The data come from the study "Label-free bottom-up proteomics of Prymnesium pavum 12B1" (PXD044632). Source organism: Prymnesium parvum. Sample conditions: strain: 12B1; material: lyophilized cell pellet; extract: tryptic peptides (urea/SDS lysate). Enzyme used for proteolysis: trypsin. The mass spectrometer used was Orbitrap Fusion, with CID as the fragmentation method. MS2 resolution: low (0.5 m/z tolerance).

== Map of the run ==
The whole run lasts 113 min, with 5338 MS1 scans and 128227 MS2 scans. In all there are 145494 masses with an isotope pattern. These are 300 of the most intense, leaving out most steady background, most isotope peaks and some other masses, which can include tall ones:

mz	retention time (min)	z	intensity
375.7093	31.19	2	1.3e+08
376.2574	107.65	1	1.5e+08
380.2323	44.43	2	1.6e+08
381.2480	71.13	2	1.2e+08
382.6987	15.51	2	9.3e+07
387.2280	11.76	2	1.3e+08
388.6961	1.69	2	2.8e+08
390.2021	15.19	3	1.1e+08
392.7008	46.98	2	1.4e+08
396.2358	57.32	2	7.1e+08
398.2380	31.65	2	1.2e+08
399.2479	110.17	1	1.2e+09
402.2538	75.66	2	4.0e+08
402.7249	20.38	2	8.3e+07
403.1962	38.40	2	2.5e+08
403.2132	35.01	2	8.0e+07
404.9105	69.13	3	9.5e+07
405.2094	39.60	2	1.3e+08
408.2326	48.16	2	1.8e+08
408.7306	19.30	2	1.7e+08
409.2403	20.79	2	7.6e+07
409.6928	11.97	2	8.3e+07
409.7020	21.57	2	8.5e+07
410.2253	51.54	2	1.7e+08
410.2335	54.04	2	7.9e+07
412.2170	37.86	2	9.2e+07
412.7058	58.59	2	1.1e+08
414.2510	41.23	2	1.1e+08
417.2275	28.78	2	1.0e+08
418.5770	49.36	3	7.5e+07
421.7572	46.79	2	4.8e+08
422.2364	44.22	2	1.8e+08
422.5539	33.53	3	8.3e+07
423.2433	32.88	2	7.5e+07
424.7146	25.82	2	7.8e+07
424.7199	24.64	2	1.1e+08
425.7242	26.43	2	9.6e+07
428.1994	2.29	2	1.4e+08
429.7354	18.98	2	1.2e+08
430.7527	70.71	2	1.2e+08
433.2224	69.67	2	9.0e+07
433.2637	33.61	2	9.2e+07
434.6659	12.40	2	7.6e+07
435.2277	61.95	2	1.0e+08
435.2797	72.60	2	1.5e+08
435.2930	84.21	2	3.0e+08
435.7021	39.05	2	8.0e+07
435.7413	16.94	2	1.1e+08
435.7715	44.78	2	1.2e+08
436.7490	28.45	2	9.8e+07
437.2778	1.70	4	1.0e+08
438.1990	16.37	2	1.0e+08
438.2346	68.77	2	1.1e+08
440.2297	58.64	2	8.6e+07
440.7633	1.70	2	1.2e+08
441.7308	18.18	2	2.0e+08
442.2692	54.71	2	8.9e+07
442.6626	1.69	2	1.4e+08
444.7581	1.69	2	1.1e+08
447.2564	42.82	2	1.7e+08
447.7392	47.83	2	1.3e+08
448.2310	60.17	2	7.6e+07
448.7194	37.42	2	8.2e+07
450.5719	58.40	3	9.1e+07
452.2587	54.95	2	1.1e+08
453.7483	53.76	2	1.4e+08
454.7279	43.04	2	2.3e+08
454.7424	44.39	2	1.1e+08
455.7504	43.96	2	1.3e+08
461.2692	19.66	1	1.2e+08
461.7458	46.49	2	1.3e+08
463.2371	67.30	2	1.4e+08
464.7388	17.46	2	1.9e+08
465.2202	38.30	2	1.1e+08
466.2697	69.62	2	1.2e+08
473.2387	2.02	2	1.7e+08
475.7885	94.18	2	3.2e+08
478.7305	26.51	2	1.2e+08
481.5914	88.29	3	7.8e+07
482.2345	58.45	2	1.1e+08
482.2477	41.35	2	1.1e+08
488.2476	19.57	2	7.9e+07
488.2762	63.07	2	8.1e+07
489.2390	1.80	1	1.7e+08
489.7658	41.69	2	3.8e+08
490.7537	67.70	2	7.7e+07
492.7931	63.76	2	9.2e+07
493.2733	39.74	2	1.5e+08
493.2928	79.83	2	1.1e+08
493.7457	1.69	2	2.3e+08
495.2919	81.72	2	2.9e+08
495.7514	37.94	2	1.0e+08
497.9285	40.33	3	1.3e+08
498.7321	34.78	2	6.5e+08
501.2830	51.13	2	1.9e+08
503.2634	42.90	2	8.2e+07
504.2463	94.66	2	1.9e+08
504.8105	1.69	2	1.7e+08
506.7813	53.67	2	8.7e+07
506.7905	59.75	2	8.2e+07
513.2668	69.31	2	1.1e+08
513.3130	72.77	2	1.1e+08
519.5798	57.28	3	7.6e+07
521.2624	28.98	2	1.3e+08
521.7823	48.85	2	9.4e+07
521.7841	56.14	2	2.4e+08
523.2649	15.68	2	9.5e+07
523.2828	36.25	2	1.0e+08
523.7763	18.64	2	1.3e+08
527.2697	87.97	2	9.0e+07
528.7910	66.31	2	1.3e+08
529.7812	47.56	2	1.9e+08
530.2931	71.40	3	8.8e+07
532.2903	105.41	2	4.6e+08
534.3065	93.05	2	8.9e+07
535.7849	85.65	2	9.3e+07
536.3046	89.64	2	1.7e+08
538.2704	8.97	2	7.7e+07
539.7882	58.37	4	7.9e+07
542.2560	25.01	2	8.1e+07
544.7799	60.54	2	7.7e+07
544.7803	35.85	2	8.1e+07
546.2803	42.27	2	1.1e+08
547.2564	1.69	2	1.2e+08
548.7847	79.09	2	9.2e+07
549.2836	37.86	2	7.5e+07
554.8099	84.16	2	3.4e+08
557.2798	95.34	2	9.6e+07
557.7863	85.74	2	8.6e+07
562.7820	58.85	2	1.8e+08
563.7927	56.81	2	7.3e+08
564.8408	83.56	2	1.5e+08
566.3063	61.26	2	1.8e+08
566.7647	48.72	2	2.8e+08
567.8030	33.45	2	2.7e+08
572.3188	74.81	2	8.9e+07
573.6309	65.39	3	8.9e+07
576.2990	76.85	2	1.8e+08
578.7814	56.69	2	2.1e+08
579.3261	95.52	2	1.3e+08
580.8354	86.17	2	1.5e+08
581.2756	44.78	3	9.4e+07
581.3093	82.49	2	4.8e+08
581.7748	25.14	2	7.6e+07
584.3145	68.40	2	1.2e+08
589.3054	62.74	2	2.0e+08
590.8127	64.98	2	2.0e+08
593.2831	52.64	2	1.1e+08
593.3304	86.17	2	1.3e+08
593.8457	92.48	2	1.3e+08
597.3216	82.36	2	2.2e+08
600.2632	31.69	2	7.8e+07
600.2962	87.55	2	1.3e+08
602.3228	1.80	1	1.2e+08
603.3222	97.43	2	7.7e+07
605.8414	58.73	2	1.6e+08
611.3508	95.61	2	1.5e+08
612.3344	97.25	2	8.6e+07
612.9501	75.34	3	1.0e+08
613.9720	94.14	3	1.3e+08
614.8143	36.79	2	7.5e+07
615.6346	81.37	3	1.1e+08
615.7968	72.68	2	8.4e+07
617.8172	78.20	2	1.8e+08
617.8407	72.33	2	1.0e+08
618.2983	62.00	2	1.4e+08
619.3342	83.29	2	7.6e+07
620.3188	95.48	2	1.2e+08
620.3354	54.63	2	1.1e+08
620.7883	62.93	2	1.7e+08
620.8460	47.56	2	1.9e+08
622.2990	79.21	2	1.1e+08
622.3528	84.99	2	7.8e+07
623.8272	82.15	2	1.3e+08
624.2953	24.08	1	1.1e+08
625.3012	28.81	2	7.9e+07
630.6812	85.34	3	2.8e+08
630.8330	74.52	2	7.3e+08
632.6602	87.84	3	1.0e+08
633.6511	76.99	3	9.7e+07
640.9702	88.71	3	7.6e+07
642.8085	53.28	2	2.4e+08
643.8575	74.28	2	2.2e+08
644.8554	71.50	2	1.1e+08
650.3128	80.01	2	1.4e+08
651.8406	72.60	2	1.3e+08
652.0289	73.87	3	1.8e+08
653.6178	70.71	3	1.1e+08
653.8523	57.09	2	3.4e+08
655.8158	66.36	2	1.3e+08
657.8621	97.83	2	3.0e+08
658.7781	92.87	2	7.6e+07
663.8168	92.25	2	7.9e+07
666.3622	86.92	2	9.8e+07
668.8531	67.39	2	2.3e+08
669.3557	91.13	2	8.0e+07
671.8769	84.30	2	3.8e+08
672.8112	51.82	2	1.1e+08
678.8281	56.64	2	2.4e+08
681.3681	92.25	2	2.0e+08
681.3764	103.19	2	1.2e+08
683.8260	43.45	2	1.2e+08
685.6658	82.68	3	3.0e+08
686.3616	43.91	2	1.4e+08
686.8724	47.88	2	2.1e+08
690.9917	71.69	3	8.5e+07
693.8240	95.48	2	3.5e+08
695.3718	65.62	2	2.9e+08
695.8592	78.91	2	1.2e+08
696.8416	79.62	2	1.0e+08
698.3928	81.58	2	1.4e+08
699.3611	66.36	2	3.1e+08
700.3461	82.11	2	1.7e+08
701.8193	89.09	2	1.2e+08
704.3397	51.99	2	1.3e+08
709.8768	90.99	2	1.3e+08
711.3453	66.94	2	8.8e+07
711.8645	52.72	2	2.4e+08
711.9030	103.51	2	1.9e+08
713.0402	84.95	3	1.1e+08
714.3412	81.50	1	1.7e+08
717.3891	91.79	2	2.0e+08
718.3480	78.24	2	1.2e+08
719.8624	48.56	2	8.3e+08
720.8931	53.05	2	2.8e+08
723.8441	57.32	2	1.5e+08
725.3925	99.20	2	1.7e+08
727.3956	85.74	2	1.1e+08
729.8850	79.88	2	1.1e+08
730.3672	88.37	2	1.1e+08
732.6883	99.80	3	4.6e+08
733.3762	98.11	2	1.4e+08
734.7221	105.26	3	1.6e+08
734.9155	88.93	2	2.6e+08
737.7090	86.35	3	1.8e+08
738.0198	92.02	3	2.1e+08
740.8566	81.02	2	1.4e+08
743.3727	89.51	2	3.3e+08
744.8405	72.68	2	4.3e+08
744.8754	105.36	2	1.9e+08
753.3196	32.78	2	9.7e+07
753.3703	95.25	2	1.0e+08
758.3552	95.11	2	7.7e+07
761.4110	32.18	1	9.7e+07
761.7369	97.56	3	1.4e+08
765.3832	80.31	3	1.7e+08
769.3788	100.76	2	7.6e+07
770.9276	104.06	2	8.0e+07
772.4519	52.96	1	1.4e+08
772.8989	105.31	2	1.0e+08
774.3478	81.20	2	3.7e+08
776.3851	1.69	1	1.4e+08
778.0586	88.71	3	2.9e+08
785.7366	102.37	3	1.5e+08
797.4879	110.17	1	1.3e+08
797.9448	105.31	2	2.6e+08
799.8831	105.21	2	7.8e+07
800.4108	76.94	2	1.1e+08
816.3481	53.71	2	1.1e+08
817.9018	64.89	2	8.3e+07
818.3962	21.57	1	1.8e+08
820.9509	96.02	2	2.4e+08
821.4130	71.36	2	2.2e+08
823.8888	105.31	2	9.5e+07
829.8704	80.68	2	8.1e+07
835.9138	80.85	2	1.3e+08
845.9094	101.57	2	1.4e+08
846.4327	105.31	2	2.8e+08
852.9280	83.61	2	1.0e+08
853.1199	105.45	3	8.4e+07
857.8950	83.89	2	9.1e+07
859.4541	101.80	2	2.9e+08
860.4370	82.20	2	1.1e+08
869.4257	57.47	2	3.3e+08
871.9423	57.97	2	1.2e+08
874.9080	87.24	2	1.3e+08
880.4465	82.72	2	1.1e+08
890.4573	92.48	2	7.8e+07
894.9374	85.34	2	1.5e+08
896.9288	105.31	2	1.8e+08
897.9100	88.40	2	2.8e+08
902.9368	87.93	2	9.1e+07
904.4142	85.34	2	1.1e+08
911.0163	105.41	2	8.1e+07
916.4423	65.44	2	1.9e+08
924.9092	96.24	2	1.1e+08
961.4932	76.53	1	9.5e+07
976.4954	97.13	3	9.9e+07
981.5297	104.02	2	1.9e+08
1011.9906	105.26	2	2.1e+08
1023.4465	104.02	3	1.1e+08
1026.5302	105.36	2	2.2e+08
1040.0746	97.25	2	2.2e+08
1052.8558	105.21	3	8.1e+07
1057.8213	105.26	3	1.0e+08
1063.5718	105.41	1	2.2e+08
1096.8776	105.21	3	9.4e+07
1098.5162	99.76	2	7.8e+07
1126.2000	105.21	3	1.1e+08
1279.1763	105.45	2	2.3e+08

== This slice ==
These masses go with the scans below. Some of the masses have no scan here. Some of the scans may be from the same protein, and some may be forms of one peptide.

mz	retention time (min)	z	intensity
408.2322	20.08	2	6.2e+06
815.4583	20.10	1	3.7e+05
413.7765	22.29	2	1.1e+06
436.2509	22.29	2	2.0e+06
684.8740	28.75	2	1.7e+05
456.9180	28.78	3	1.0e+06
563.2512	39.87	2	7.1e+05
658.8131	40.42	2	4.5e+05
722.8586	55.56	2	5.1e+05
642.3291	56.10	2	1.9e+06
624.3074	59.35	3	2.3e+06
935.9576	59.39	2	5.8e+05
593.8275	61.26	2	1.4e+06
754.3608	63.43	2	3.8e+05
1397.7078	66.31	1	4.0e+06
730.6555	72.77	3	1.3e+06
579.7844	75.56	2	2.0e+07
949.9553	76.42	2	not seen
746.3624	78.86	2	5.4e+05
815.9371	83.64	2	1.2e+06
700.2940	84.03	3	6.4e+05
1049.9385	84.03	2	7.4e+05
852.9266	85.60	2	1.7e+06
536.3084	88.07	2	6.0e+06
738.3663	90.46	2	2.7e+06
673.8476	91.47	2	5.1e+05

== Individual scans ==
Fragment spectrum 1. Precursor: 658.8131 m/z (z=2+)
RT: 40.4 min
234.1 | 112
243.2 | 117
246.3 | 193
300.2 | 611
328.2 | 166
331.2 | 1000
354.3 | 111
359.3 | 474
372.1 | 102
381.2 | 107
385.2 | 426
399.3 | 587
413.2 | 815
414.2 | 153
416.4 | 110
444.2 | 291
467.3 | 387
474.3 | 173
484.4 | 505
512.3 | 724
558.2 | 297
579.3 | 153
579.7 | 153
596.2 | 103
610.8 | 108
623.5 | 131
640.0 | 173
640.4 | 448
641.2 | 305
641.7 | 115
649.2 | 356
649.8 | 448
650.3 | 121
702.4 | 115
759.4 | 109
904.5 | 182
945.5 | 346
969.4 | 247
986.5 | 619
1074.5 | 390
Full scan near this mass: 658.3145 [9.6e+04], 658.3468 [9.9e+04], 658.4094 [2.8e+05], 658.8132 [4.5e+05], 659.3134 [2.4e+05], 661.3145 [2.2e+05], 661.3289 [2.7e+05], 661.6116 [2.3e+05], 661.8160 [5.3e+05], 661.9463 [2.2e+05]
What it could be: {"NGAEC(+57.02)QVNLPSK": "99%"}
Source protein: Calmodulin (AB1Y20_013922, A0AB34IGR5)
Identified fragments:
mz,ion
234.1,y2
331.2,y3
444.2,y4
558.2,y5
945.5,y8
1074.5,y9
243.2,b3
372.1,b4
759.4,b7
986.5,b9
354.3,b4-H2O
969.4,b9-NH3
649.8,parent-H2O++

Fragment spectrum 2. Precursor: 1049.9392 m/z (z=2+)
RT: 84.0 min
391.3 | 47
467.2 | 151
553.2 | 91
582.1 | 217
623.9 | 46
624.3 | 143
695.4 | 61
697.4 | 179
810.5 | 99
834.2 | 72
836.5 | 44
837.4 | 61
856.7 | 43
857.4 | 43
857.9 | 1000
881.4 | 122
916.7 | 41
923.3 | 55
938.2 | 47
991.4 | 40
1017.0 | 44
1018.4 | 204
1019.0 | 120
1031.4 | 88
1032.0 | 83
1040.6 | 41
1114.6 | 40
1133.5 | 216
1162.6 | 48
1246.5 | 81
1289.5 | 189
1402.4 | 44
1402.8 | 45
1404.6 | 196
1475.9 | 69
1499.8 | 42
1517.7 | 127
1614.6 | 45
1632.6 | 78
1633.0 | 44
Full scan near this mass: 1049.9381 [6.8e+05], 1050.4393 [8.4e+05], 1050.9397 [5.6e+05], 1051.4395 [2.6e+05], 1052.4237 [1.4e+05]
What it could be: {"(-17.03)-QSADPAAASALDHAIDDC(+57.02)C(+57.02)K": "99%"}
Source protein: Ubiquitin-like domain-containing protein (AB1Y20_019532, A0AB34JSS4)
Identified fragments:
mz,ion
467.2,y3
582.1,y4
697.4,y5
810.5,y6
881.4,y7
1018.4,y8
1133.5,y9
1246.5,y10
623.9,y10++
1404.6,y12
1475.9,y13
857.9,y16++
553.2,b6
624.3,b7
695.4,b8
1289.5,b14
1402.8,b15
1517.7,b16
1632.6,b17
836.5,b10-NH3
1499.8,b16-H2O
1614.6,b17-H2O

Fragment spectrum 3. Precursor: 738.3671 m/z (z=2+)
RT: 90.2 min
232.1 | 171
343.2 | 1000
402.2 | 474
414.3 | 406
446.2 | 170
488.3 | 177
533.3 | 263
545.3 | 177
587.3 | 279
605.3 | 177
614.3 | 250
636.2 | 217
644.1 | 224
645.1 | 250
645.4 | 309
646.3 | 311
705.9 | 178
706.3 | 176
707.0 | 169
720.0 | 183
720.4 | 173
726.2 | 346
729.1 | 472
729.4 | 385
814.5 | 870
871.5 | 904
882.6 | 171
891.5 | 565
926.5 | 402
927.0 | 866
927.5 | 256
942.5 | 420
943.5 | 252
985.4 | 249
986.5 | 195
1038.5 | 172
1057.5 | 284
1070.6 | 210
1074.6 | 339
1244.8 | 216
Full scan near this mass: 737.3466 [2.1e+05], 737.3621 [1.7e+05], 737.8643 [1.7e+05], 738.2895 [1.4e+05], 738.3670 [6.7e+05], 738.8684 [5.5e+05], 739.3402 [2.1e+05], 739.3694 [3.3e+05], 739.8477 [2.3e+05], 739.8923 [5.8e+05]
What it could be: {"SVMTDAGPALMGIGR": "99%"}
Source protein: Plastid division protein FtsZ (AB1Y20_001386, A0AB34KD90)
Identified fragments:
mz,ion
232.1,y2
402.2,y4
533.3,y5
646.3,y6
814.5,y8
871.5,y9
942.5,y10
1057.5,y11
645.4,y13++
605.3,b6
943.5,b10
1074.6,b11
587.3,b6-H2O
729.1,parent-H2O++

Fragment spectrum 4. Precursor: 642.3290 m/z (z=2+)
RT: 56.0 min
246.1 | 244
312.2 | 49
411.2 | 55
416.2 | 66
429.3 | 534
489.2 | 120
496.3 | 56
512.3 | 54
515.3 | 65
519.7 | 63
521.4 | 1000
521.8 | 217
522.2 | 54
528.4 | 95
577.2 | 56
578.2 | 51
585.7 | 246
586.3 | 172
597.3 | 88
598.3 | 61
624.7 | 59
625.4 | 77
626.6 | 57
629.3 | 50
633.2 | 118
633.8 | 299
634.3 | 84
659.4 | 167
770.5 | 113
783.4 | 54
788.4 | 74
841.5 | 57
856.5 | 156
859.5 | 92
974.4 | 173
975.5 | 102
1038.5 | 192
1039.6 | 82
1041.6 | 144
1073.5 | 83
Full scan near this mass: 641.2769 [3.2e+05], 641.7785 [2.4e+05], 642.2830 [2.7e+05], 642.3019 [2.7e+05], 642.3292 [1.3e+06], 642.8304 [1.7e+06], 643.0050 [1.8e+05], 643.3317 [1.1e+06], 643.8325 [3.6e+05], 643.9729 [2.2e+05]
What it could be: {"IPVDAEGIQDAR": "99%"}
Source protein: Alanine--tRNA ligase (AB1Y20_019130, A0AB34JQC2)
Identified fragments:
mz,ion
246.1,y2
489.2,y4
659.4,y6
788.4,y7
859.5,y8
974.4,y9
1073.5,y10
585.7,y11++
496.3,b5
625.4,b6
1038.5,b10
841.5,y8-H2O
528.4,y10-H2O++
597.3,a6
633.2,parent-H2O++
975.5,y9 isotope
1039.6,b10 isotope

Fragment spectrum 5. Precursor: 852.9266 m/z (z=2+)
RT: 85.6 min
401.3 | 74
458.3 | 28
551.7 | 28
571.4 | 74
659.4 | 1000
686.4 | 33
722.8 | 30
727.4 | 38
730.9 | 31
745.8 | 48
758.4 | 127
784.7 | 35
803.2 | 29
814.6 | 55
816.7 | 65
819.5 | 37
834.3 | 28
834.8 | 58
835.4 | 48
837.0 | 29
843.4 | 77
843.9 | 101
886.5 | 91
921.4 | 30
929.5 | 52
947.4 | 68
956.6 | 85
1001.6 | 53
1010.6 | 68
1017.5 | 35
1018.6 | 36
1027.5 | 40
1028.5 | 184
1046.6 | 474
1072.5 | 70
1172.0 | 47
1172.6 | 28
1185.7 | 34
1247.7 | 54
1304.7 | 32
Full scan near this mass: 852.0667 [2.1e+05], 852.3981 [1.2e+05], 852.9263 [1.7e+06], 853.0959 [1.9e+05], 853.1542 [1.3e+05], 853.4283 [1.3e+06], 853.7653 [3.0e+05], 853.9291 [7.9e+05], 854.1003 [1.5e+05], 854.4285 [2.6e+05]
What it could be: {"TLSFAIADGAVPSNEGR": "90%"}
Source protein: Alanine--tRNA ligase (AB1Y20_019130, A0AB34JQC2)
Identified fragments:
mz,ion
659.4,y6
758.4,y7
886.5,y9
1001.6,y10
1072.5,y11
1185.7,y12
819.5,b8
1046.6,b11
458.3,y4-NH3
686.4,b7-H2O
929.5,b10-H2O
1028.5,b11-H2O
1018.6,a11
843.9,parent-H2O++

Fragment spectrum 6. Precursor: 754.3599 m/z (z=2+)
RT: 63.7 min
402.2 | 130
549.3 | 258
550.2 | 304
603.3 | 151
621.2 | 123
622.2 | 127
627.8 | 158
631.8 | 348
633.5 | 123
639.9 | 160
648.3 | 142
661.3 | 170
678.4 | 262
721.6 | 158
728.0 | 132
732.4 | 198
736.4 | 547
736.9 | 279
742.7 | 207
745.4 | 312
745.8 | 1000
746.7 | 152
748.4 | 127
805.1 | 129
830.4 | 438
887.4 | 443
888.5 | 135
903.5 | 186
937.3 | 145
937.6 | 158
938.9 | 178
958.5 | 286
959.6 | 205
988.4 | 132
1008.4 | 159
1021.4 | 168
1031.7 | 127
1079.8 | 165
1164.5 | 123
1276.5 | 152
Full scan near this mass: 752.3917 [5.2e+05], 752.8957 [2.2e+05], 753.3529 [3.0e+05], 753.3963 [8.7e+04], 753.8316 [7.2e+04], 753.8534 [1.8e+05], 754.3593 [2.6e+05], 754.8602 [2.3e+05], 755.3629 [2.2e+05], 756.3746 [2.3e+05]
What it could be: {"SVM(+15.99)TDAGPALM(+15.99)GIGR": "99%"}
Source protein: Plastid division protein FtsZ (AB1Y20_001386, A0AB34KD90)
Identified fragments:
mz,ion
402.2,y4
549.3,y5
830.4,y8
887.4,y9
958.5,y10
550.2,b5
621.2,b6
678.4,b7
1276.5,b13
603.3,b6-H2O
661.3,y13++ or b7-NH3
745.8,parent-H2O++
888.5,y9 isotope
959.6,y10 isotope

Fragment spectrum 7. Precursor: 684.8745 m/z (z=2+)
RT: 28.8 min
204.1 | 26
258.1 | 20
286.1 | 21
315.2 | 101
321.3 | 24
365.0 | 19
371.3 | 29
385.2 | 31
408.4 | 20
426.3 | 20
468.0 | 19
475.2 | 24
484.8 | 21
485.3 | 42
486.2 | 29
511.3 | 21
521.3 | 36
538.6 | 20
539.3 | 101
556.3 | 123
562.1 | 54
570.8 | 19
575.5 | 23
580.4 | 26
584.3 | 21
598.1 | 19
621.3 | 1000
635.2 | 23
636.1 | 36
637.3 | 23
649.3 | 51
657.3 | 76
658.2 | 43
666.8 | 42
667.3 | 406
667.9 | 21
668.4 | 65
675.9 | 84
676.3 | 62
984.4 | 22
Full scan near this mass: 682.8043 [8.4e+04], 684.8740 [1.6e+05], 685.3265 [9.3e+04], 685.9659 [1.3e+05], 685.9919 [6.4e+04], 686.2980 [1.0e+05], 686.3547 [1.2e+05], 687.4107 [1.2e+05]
What it could be: {"VEGVQAKPELNGK": "90%"}
Source protein: Kinesin light chain (AB1Y20_016335, A0AB34IDV8)
Identified fragments:
mz,ion
204.1,y2
657.3,y6
984.4,y9
286.1,b3
385.2,b4
584.3,b6
258.1,a3
485.3,a5
556.3,a6
675.9,parent-H2O++
658.2,y6 isotope

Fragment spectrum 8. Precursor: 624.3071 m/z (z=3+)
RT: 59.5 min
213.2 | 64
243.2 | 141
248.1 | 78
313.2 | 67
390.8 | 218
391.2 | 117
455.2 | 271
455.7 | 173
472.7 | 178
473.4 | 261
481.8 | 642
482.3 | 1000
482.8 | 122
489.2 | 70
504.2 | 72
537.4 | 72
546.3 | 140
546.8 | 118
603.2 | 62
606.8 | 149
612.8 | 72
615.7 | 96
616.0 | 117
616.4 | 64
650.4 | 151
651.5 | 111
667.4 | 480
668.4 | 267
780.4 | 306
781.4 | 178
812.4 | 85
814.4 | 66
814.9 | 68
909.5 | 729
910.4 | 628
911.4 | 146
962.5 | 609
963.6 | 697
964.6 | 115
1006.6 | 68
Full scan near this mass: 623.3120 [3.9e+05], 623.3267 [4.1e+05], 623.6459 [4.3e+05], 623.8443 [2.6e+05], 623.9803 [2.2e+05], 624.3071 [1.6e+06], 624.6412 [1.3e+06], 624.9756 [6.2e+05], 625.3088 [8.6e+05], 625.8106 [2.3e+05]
What it could be: {"HVESDVLEPTNPYAATK": "90%"}
Source protein: NAD(P)-binding domain-containing protein (AB1Y20_022834, A0AB34JEV9)
Identified fragments:
mz,ion
248.1,y2
650.4,y6
962.5,y9
481.8,y9++
546.3,y10++
667.4,b6
780.4,b7
390.8,b7++
909.5,b8
455.2,b8++
1006.6,b9
812.4,b15++
537.4,y10-H2O++
668.4,b6 isotope
781.4,b7 isotope

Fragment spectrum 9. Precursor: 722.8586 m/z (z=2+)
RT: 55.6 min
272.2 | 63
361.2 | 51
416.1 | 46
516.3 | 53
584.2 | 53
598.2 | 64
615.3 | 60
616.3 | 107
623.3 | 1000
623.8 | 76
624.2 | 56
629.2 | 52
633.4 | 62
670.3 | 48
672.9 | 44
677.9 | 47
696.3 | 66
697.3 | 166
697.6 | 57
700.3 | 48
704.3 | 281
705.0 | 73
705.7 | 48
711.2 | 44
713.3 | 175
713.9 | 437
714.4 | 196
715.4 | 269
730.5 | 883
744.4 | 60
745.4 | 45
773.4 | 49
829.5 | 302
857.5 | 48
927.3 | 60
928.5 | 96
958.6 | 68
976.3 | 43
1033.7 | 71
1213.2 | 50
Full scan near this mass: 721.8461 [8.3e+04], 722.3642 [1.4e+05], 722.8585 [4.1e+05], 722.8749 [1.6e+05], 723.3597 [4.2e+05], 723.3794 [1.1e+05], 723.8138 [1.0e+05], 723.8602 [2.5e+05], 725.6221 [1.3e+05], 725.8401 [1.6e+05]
What it could be: unassigned

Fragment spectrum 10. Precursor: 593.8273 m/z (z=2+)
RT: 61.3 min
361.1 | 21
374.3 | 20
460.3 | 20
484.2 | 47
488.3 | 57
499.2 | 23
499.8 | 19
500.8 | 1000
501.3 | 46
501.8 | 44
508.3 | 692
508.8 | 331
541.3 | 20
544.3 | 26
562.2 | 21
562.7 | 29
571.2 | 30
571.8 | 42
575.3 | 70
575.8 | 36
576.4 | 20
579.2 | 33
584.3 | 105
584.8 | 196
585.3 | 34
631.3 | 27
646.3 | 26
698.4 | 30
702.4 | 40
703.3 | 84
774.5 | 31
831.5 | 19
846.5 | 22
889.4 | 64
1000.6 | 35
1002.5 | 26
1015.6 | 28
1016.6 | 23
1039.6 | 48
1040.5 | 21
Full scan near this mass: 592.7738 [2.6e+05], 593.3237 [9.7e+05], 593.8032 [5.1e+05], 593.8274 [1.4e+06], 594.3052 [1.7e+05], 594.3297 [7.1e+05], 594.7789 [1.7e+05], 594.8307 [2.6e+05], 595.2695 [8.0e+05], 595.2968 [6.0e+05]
What it could be: {"AVLAEGALTWR": "45%", "GLPSELTNVQK via the M+1 peak": "30%", "none of these": "25%"}
Source protein: BRCA2 OB1 domain-containing protein (AB1Y20_000208, A0AB34K9S9), if the peptide is right
Identified fragments (first sequence):
mz,ion
361.1,y2
575.3,y4
646.3,y5
703.3,y6
508.8,y9++
484.2,b5
541.3,b6
584.8,parent-H2O++

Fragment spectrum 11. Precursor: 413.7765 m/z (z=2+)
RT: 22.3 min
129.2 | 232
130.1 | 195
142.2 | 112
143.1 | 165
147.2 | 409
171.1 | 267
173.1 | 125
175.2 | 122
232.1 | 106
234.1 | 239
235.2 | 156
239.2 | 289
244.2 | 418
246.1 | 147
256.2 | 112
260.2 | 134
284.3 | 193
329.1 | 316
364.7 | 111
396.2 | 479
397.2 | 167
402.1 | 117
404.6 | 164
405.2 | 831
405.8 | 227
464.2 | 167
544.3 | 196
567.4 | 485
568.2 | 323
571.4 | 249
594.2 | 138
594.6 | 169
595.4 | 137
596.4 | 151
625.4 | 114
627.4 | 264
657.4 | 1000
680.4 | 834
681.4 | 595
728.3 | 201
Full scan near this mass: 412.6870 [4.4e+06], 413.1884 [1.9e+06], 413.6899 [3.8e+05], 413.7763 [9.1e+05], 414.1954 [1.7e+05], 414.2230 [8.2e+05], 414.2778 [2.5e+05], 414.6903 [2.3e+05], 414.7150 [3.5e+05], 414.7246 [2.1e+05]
What it could be: {"VRPTLIK": "55%", "none of these": "45%"}
Source protein: NAD(P)-binding domain-containing protein (AB1Y20_022834, A0AB34JEV9), if the peptide is right
Identified fragments:
mz,ion
147.2,y1
260.2,y2
571.4,y5
256.2,b2
567.4,b5
680.4,b6
129.2,y1-H2O
239.2,b2-NH3
405.2,parent-H2O++

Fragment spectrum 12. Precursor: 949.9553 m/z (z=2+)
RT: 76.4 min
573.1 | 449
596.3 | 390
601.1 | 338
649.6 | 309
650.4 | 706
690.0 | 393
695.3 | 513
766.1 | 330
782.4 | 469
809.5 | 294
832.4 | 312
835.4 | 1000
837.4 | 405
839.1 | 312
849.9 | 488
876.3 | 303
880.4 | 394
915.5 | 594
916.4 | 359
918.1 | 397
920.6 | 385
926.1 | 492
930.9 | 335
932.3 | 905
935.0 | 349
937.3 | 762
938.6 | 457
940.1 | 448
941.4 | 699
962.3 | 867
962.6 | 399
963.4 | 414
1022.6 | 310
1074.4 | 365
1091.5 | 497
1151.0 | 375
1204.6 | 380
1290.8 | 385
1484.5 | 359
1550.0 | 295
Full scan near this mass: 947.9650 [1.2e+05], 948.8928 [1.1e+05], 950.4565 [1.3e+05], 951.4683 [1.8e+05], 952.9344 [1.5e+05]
What it could be: {"(+27.99)-HVESDVLEPTNPYAATK": "30%", "none of these": "70%"}
Source protein: NAD(P)-binding domain-containing protein (AB1Y20_022834, A0AB34JEV9), if the peptide is right
Identified fragments:
mz,ion
650.4,y6
962.3,y9
1091.5,y10
1204.6,y11
596.3,b5
695.3,b6
937.3,b8
941.4,parent-H2O++

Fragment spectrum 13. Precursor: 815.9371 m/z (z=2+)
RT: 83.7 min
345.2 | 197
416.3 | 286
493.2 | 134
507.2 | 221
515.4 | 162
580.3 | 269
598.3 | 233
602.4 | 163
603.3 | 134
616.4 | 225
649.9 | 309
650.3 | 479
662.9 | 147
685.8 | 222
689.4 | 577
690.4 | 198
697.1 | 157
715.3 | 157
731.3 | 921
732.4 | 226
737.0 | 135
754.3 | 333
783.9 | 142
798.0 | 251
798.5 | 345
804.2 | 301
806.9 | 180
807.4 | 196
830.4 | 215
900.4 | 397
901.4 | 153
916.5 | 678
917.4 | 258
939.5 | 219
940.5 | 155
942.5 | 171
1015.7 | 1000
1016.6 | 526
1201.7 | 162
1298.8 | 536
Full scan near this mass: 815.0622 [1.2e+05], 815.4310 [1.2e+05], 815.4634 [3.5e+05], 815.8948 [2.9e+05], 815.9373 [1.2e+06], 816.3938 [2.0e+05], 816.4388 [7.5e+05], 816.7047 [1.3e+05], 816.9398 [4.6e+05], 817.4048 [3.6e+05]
What it could be: {"ASSSPSVVNISSVAGIR": "99%"}
Source protein: Tropinone reductase (AB1Y20_018945, A0AB34JQ46)
Identified fragments:
mz,ion
345.2,y3
416.3,y4
515.4,y5
602.4,y6
689.4,y7
916.5,y9
1015.7,y10
1201.7,y12
1298.8,y13
650.3,y13++
737.0,y15++
616.4,b7
715.3,b8
942.5,b10
598.3,b7-H2O
806.9,parent-H2O++
690.4,y7 isotope
917.4,y9 isotope
1016.6,y10 isotope

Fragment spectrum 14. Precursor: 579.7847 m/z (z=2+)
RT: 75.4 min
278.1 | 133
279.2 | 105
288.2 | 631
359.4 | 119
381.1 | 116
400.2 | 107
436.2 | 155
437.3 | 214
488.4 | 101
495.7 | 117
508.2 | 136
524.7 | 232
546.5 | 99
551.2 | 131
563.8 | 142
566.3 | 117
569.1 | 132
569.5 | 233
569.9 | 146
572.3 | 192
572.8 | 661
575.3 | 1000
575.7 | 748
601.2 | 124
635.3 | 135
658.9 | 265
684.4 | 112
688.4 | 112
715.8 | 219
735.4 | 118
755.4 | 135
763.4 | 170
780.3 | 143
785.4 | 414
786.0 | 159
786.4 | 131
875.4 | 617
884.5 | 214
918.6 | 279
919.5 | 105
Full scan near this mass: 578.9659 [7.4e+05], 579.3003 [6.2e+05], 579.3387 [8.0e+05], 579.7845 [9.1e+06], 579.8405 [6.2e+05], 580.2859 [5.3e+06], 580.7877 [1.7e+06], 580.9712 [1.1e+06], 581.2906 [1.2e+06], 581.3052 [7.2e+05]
What it could be: no peptide assigned

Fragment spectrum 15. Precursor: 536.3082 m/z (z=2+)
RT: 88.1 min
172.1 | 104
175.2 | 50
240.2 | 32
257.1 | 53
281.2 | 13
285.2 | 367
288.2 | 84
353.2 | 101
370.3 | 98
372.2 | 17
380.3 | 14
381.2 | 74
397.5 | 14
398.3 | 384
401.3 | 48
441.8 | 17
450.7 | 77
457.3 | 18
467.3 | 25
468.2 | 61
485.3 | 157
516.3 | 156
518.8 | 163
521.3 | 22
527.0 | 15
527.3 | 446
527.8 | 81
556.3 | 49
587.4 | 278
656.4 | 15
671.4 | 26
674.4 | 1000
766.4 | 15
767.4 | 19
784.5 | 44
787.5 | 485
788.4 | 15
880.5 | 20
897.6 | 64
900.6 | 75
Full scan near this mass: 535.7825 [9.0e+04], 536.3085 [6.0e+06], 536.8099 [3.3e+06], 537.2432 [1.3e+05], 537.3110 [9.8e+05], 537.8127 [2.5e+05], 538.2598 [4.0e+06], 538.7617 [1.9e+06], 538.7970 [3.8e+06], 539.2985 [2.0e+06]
What it could be: {"GNLLSADLLR": "99%"}
Source protein: NAD(P)-binding domain-containing protein (AB1Y20_022834, A0AB34JEV9)
Identified fragments:
mz,ion
175.2,y1
288.2,y2
401.3,y3
516.3,y4
587.4,y5
674.4,y6
787.5,y7
900.6,y8
450.7,y8++
172.1,b2
285.2,b3
398.3,b4
485.3,b5
556.3,b6
671.4,b7
784.5,b8
897.6,b9
656.4,y6-H2O
380.3,b4-H2O
381.2,b4-NH3
467.3,b5-H2O
468.2,b5-NH3
766.4,b8-H2O
767.4,b8-NH3
880.5,b9-NH3
257.1,a3
370.3,a4
527.3,parent-H2O++
788.4,y7 isotope

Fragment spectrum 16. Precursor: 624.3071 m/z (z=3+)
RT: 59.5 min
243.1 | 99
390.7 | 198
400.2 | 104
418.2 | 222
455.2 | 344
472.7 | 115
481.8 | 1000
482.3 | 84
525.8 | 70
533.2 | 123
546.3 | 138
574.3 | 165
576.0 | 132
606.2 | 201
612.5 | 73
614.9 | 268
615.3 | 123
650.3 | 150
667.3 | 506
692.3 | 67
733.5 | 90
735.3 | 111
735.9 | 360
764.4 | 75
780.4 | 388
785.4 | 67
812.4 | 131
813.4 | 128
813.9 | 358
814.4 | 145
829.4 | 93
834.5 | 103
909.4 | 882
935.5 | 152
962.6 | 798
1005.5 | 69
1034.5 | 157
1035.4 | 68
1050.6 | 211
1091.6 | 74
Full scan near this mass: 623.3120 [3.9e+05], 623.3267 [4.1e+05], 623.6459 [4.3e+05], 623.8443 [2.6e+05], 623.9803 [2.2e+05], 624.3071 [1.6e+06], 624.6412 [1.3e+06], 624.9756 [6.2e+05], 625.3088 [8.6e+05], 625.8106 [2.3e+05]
Same precursor as scan 8 and at about the same time. The peaks in common include scan 8's b7++, b8, b8++, b15++, y6, y9, y9++ and y10++.
What it could be: {"HVESDVLEPTNPYAATK": "90%"}
Source protein: NAD(P)-binding domain-containing protein (AB1Y20_022834, A0AB34JEV9)
Identified fragments:
mz,ion
650.3,y6
764.4,y7
962.6,y9
481.8,y9++
1091.6,y10
546.3,y10++
667.3,b6
780.4,b7
390.7,b7++
909.4,b8
455.2,b8++
812.4,b15++

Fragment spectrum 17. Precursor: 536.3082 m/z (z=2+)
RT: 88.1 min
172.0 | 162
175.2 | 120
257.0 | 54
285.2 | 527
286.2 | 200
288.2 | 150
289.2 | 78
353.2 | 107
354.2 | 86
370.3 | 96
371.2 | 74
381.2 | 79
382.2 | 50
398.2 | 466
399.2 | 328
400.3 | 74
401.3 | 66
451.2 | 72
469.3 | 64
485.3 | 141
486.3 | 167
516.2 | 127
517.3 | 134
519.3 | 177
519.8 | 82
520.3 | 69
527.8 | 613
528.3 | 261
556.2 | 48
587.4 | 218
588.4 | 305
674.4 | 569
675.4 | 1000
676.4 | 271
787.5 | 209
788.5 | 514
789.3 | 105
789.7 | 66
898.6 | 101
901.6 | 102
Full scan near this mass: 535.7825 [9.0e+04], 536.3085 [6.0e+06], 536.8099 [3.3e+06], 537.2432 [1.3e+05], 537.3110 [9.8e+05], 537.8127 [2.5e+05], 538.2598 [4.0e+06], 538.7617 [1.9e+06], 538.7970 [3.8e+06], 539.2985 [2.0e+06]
Same precursor as scan 15 and at about the same time. Shared peaks include that scan's b6, y1, y2, y3, y4, y5, y6 and y7.
What it could be: {"GNLLSADLLR": "99%"}
Source protein: NAD(P)-binding domain-containing protein (AB1Y20_022834, A0AB34JEV9)
Identified fragments:
mz,ion
175.2,y1
288.2,y2
401.3,y3
516.2,y4
587.4,y5
674.4,y6
787.5,y7
172.0,b2
285.2,b3
398.2,b4
485.3,b5
556.2,b6
381.2,b4-NH3
370.3,a4
527.8,parent-H2O++

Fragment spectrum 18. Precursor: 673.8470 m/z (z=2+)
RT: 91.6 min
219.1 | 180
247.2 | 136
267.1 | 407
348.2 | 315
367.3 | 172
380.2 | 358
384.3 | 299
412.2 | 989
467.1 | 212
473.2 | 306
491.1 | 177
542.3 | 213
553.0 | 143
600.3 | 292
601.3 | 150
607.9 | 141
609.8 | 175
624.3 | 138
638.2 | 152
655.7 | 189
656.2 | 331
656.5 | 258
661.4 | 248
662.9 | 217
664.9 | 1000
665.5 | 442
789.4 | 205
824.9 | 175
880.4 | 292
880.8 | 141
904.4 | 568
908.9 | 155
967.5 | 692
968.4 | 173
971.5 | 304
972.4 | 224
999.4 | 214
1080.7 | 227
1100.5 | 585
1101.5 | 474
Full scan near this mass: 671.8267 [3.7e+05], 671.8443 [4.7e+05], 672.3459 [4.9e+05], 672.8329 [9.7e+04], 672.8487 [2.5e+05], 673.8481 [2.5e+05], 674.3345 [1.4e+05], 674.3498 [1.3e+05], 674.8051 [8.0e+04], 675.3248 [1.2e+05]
What it could be: {"(+42.01)-SHLSGFSSLLEK": "99%"}
Source protein: non-specific serine/threonine protein kinase (AB1Y20_002152, A0AB34J9J8)
Identified fragments:
mz,ion
412.2,y7++
880.4,y8
967.5,y9
1080.7,y10
609.8,y11++
267.1,b2
380.2,b3
467.1,b4
664.9,parent-H2O++
968.4,y9 isotope

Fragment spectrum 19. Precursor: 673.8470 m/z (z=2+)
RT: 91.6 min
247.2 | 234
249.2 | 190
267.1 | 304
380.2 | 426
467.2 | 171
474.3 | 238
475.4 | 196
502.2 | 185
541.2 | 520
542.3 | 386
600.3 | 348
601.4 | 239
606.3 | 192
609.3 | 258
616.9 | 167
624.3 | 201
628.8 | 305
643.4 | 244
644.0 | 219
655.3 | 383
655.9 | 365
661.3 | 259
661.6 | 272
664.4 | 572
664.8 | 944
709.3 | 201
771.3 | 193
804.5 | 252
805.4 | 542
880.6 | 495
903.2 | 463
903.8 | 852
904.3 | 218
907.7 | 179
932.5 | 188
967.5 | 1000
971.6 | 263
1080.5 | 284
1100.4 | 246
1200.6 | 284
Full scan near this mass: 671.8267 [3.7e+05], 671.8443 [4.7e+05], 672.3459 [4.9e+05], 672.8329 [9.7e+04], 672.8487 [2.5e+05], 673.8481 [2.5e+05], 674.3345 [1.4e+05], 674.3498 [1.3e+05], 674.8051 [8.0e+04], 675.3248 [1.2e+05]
Same precursor as scan 18 and at about the same time. The peaks in common include scan 18's b2, b3, b4, y8, y9, y10 and y11++.
What it could be: {"(+42.01)-SHLSGFSSLLEK": "99%"}
Source protein: non-specific serine/threonine protein kinase (AB1Y20_002152, A0AB34J9J8)
Identified fragments:
mz,ion
880.6,y8
967.5,y9
1080.5,y10
541.2,y10++
609.3,y11++
267.1,b2
380.2,b3
467.2,b4
1200.6,b11
249.2,b2-H2O
643.4,a6
664.8,parent-H2O++

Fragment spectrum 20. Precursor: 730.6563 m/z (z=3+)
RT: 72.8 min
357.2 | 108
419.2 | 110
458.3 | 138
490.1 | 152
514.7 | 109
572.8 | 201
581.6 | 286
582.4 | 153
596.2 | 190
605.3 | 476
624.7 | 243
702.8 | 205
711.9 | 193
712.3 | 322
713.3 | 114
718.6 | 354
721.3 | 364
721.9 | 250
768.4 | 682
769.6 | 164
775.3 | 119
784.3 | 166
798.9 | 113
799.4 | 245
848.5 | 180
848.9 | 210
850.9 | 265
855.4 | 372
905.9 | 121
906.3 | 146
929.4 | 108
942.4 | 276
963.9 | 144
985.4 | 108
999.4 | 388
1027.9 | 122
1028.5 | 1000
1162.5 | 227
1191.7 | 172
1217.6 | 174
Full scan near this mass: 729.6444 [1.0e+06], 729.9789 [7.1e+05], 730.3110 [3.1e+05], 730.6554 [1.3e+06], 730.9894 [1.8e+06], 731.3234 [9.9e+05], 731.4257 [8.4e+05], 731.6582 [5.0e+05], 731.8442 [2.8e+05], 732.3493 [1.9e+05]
What it could be: {"FIHVSTDEVYGSSYDGEER": "90%"}
Source protein: NAD(P)-binding domain-containing protein (AB1Y20_022834, A0AB34JEV9)
Identified fragments:
mz,ion
490.1,y4
605.3,y5
768.4,y6
855.4,y7
942.4,y8
999.4,y9
1162.5,y10
581.6,y10++
929.4,b8
1028.5,b9
514.7,b9++
1191.7,b10
596.2,b10++
624.7,b11++
712.3,b13++
850.9,b15++
572.8,y10-H2O++
702.8,b13-H2O++
784.3,b14-H2O++
769.6,y6 isotope

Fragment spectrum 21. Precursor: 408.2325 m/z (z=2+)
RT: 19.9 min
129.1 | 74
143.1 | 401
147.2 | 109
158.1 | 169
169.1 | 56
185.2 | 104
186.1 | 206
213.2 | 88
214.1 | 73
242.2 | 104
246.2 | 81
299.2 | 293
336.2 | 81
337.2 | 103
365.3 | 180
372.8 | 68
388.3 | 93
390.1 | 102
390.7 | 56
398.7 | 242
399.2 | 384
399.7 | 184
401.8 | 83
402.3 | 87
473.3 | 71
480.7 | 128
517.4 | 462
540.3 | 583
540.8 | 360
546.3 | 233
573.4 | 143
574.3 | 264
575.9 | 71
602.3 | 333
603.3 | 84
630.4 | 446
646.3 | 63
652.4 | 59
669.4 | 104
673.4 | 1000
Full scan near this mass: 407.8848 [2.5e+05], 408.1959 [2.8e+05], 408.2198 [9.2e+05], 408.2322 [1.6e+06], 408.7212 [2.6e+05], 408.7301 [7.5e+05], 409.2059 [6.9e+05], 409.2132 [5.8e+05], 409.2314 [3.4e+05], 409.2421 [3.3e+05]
What it could be: {"AAAENIVK": "90%"}
Source protein: NAD(P)-binding domain-containing protein (AB1Y20_022834, A0AB34JEV9)
Identified fragments:
mz,ion
147.2,y1
246.2,y2
473.3,y4
602.3,y5
673.4,y6
337.2,y6++
372.8,y7++
143.1,b2
214.1,b3
669.4,b7
129.1,y1-H2O
652.4,b7-NH3
186.1,a3
399.2,parent-H2O++
603.3,y5 isotope

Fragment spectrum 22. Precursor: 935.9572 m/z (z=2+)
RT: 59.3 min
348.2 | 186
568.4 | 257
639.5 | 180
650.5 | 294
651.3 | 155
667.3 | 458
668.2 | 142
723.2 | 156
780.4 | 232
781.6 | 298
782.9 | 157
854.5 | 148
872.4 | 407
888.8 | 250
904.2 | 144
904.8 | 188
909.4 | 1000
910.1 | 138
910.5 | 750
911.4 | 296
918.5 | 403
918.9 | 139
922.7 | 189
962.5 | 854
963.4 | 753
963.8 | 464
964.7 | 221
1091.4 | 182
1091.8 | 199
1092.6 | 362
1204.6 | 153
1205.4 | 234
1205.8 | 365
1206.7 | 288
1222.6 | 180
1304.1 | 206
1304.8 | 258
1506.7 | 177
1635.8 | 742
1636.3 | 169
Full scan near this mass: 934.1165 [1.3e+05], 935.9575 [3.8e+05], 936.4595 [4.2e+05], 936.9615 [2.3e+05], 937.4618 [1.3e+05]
The same neutral mass as scan 8, in a different charge state and at about the same time. Shared peaks include that scan's b6, b7, b8, y6 and y9.
What it could be: {"HVESDVLEPTNPYAATK": "90%"}
Source protein: NAD(P)-binding domain-containing protein (AB1Y20_022834, A0AB34JEV9)
Identified fragments:
mz,ion
650.5,y6
962.5,y9
1091.8,y10
568.4,b5
667.3,b6
780.4,b7
909.4,b8
348.2,b3-H2O
639.5,a6
1204.6,y11 or b11-NH3
651.3,y6 isotope
668.2,b6 isotope

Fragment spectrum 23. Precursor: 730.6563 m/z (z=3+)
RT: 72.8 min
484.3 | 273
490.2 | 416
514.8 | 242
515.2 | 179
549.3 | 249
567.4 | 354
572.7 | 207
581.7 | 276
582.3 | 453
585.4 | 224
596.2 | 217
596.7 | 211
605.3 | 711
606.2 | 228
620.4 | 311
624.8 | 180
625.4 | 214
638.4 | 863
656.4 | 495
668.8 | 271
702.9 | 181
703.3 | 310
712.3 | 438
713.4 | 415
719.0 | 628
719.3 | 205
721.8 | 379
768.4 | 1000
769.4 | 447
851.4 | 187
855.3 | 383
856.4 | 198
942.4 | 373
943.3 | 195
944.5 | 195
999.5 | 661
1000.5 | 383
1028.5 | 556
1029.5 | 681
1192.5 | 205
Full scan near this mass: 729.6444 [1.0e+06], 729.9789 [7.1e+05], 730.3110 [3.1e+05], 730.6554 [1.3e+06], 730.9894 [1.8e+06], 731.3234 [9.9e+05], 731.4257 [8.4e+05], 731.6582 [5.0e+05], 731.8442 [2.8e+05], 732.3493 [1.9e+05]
The same precursor as scan 20 and at about the same time. Shared peaks include scan 20's b13++, y4, y5, y6, y7, y8, y9 and y10++.
What it could be: {"FIHVSTDEVYGSSYDGEER": "90%"}
Source protein: NAD(P)-binding domain-containing protein (AB1Y20_022834, A0AB34JEV9)
Identified fragments:
mz,ion
490.2,y4
605.3,y5
768.4,y6
855.3,y7
942.4,y8
999.5,y9
581.7,y10++
1028.5,b9
514.8,b9++
596.2,b10++
624.8,b11++
712.3,b13++
572.7,y10-H2O++
702.9,b13-H2O++
606.2,y5 isotope
769.4,y6 isotope
856.4,y7 isotope
943.3,y8 isotope
1000.5,y9 isotope

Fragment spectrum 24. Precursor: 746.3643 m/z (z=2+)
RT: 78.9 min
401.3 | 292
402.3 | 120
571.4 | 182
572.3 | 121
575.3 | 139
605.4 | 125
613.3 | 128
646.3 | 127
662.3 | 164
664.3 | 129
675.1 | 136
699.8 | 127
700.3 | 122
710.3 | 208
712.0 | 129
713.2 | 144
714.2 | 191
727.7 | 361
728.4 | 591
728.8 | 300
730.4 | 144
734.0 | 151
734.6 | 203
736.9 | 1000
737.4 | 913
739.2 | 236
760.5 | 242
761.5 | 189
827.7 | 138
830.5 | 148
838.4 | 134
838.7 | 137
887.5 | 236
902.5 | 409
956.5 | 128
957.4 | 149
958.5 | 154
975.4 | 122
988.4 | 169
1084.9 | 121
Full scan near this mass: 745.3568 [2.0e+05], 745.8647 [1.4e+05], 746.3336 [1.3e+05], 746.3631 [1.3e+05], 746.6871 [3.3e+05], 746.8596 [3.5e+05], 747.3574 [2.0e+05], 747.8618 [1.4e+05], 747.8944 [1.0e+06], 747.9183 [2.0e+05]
Against scan 6, the neutral mass is about 15.99 Da lighter. Recurring here: that scan's y8, y9 and y10. Shifted by that mass: scan 6's b6 to 605.4.
What it could be: {"SVMTDAGPALM(+15.99)GIGR": "90%"}
Source protein: Plastid division protein FtsZ (AB1Y20_001386, A0AB34KD90)
Identified fragments:
mz,ion
830.5,y8
887.5,y9
958.5,y10
605.4,b6
662.3,b7 or y6
736.9,parent-H2O++

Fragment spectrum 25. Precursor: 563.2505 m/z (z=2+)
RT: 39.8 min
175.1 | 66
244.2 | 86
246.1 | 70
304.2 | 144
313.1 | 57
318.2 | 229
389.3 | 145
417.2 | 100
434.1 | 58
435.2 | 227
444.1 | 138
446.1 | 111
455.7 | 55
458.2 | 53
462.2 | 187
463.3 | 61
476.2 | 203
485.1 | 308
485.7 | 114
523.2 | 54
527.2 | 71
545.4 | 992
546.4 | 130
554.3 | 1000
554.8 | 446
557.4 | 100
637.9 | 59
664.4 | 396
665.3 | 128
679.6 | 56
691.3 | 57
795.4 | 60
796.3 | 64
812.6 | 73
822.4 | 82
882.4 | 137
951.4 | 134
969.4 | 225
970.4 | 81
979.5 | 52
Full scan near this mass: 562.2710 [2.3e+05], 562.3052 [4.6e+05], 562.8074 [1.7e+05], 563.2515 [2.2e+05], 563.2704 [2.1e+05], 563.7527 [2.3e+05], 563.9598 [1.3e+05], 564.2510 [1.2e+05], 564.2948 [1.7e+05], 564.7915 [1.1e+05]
What it could be: {"GVSSMTQMER": "99%"}
Source protein: Calmodulin (AB1Y20_013922, A0AB34IGR5)
Identified fragments:
mz,ion
175.1,y1
304.2,y2
435.2,y3
664.4,y5
795.4,y6
882.4,y7
969.4,y8
485.1,y8++
244.2,b3
462.2,b5
691.3,b7
822.4,b8
951.4,b9
417.2,y3-H2O
389.3,y6-H2O++
476.2,y8-H2O++
313.1,b4-H2O
554.3,parent-H2O++
463.3,b5 isotope
665.3,y5 isotope
970.4,y8 isotope

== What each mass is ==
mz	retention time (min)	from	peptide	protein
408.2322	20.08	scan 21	AAAENIVK	NAD(P)-binding domain-containing protein (A0AB34JEV9)
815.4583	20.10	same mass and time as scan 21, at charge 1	AAAENIVK	NAD(P)-binding domain-containing protein (A0AB34JEV9)
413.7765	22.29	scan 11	VRPTLIK (uncertain)	NAD(P)-binding domain-containing protein (A0AB34JEV9), if the peptide is right
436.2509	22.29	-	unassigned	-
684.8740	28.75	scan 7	VEGVQAKPELNGK	Kinesin light chain (A0AB34IDV8)
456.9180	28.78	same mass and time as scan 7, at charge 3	VEGVQAKPELNGK	Kinesin light chain (A0AB34IDV8)
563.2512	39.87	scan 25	GVSSMTQMER	Calmodulin (A0AB34IGR5)
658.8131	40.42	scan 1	NGAEC(+57.02)QVNLPSK	Calmodulin (A0AB34IGR5)
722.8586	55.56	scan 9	unassigned	-
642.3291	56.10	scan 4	IPVDAEGIQDAR	Alanine--tRNA ligase (A0AB34JQC2)
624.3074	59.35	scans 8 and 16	HVESDVLEPTNPYAATK	NAD(P)-binding domain-containing protein (A0AB34JEV9)
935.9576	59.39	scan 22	HVESDVLEPTNPYAATK	NAD(P)-binding domain-containing protein (A0AB34JEV9)
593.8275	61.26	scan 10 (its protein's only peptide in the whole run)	AVLAEGALTWR (only a guess)	BRCA2 OB1 domain-containing protein (A0AB34K9S9), if the peptide is right (rests on one peptide)
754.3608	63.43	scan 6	SVM(+15.99)TDAGPALM(+15.99)GIGR	Plastid division protein FtsZ (A0AB34KD90)
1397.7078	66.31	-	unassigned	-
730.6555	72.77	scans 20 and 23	FIHVSTDEVYGSSYDGEER	NAD(P)-binding domain-containing protein (A0AB34JEV9)
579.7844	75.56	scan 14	unassigned	-
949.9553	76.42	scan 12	(+27.99)-HVESDVLEPTNPYAATK (only a guess)	NAD(P)-binding domain-containing protein (A0AB34JEV9), if the peptide is right
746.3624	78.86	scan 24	SVMTDAGPALM(+15.99)GIGR	Plastid division protein FtsZ (A0AB34KD90)
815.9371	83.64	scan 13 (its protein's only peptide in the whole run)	ASSSPSVVNISSVAGIR	Tropinone reductase (A0AB34JQ46) (rests on one peptide)
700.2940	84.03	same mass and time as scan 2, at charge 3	(-17.03)-QSADPAAASALDHAIDDC(+57.02)C(+57.02)K	Ubiquitin-like domain-containing protein (A0AB34JSS4)
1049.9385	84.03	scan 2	(-17.03)-QSADPAAASALDHAIDDC(+57.02)C(+57.02)K	Ubiquitin-like domain-containing protein (A0AB34JSS4)
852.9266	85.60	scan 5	TLSFAIADGAVPSNEGR	Alanine--tRNA ligase (A0AB34JQC2)
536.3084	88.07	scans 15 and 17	GNLLSADLLR	NAD(P)-binding domain-containing protein (A0AB34JEV9)
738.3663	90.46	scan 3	SVMTDAGPALMGIGR	Plastid division protein FtsZ (A0AB34KD90)
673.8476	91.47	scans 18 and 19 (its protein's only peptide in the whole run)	(+42.01)-SHLSGFSSLLEK	non-specific serine/threonine protein kinase (A0AB34J9J8) (rests on one peptide)

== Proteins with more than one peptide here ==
- Scans 1 and 25: 2 peptides of Calmodulin (AB1Y20_013922, A0AB34IGR5). These scans cover residues 36-45 and 211-222 of its 440 residues.
- Scans 4 and 5: 2 peptides of Alanine--tRNA ligase (AB1Y20_019130, A0AB34JQC2). These scans cover residues 308-324 and 778-789 of its 961 residues.
- Scans 8, 15, 16, 17, 20, 21, 22 and 23: 4 peptides of NAD(P)-binding domain-containing protein (AB1Y20_022834, A0AB34JEV9). These scans cover residues 77-86 and 139-182 of its 365 residues. Scans 11 and 12 may belong here too.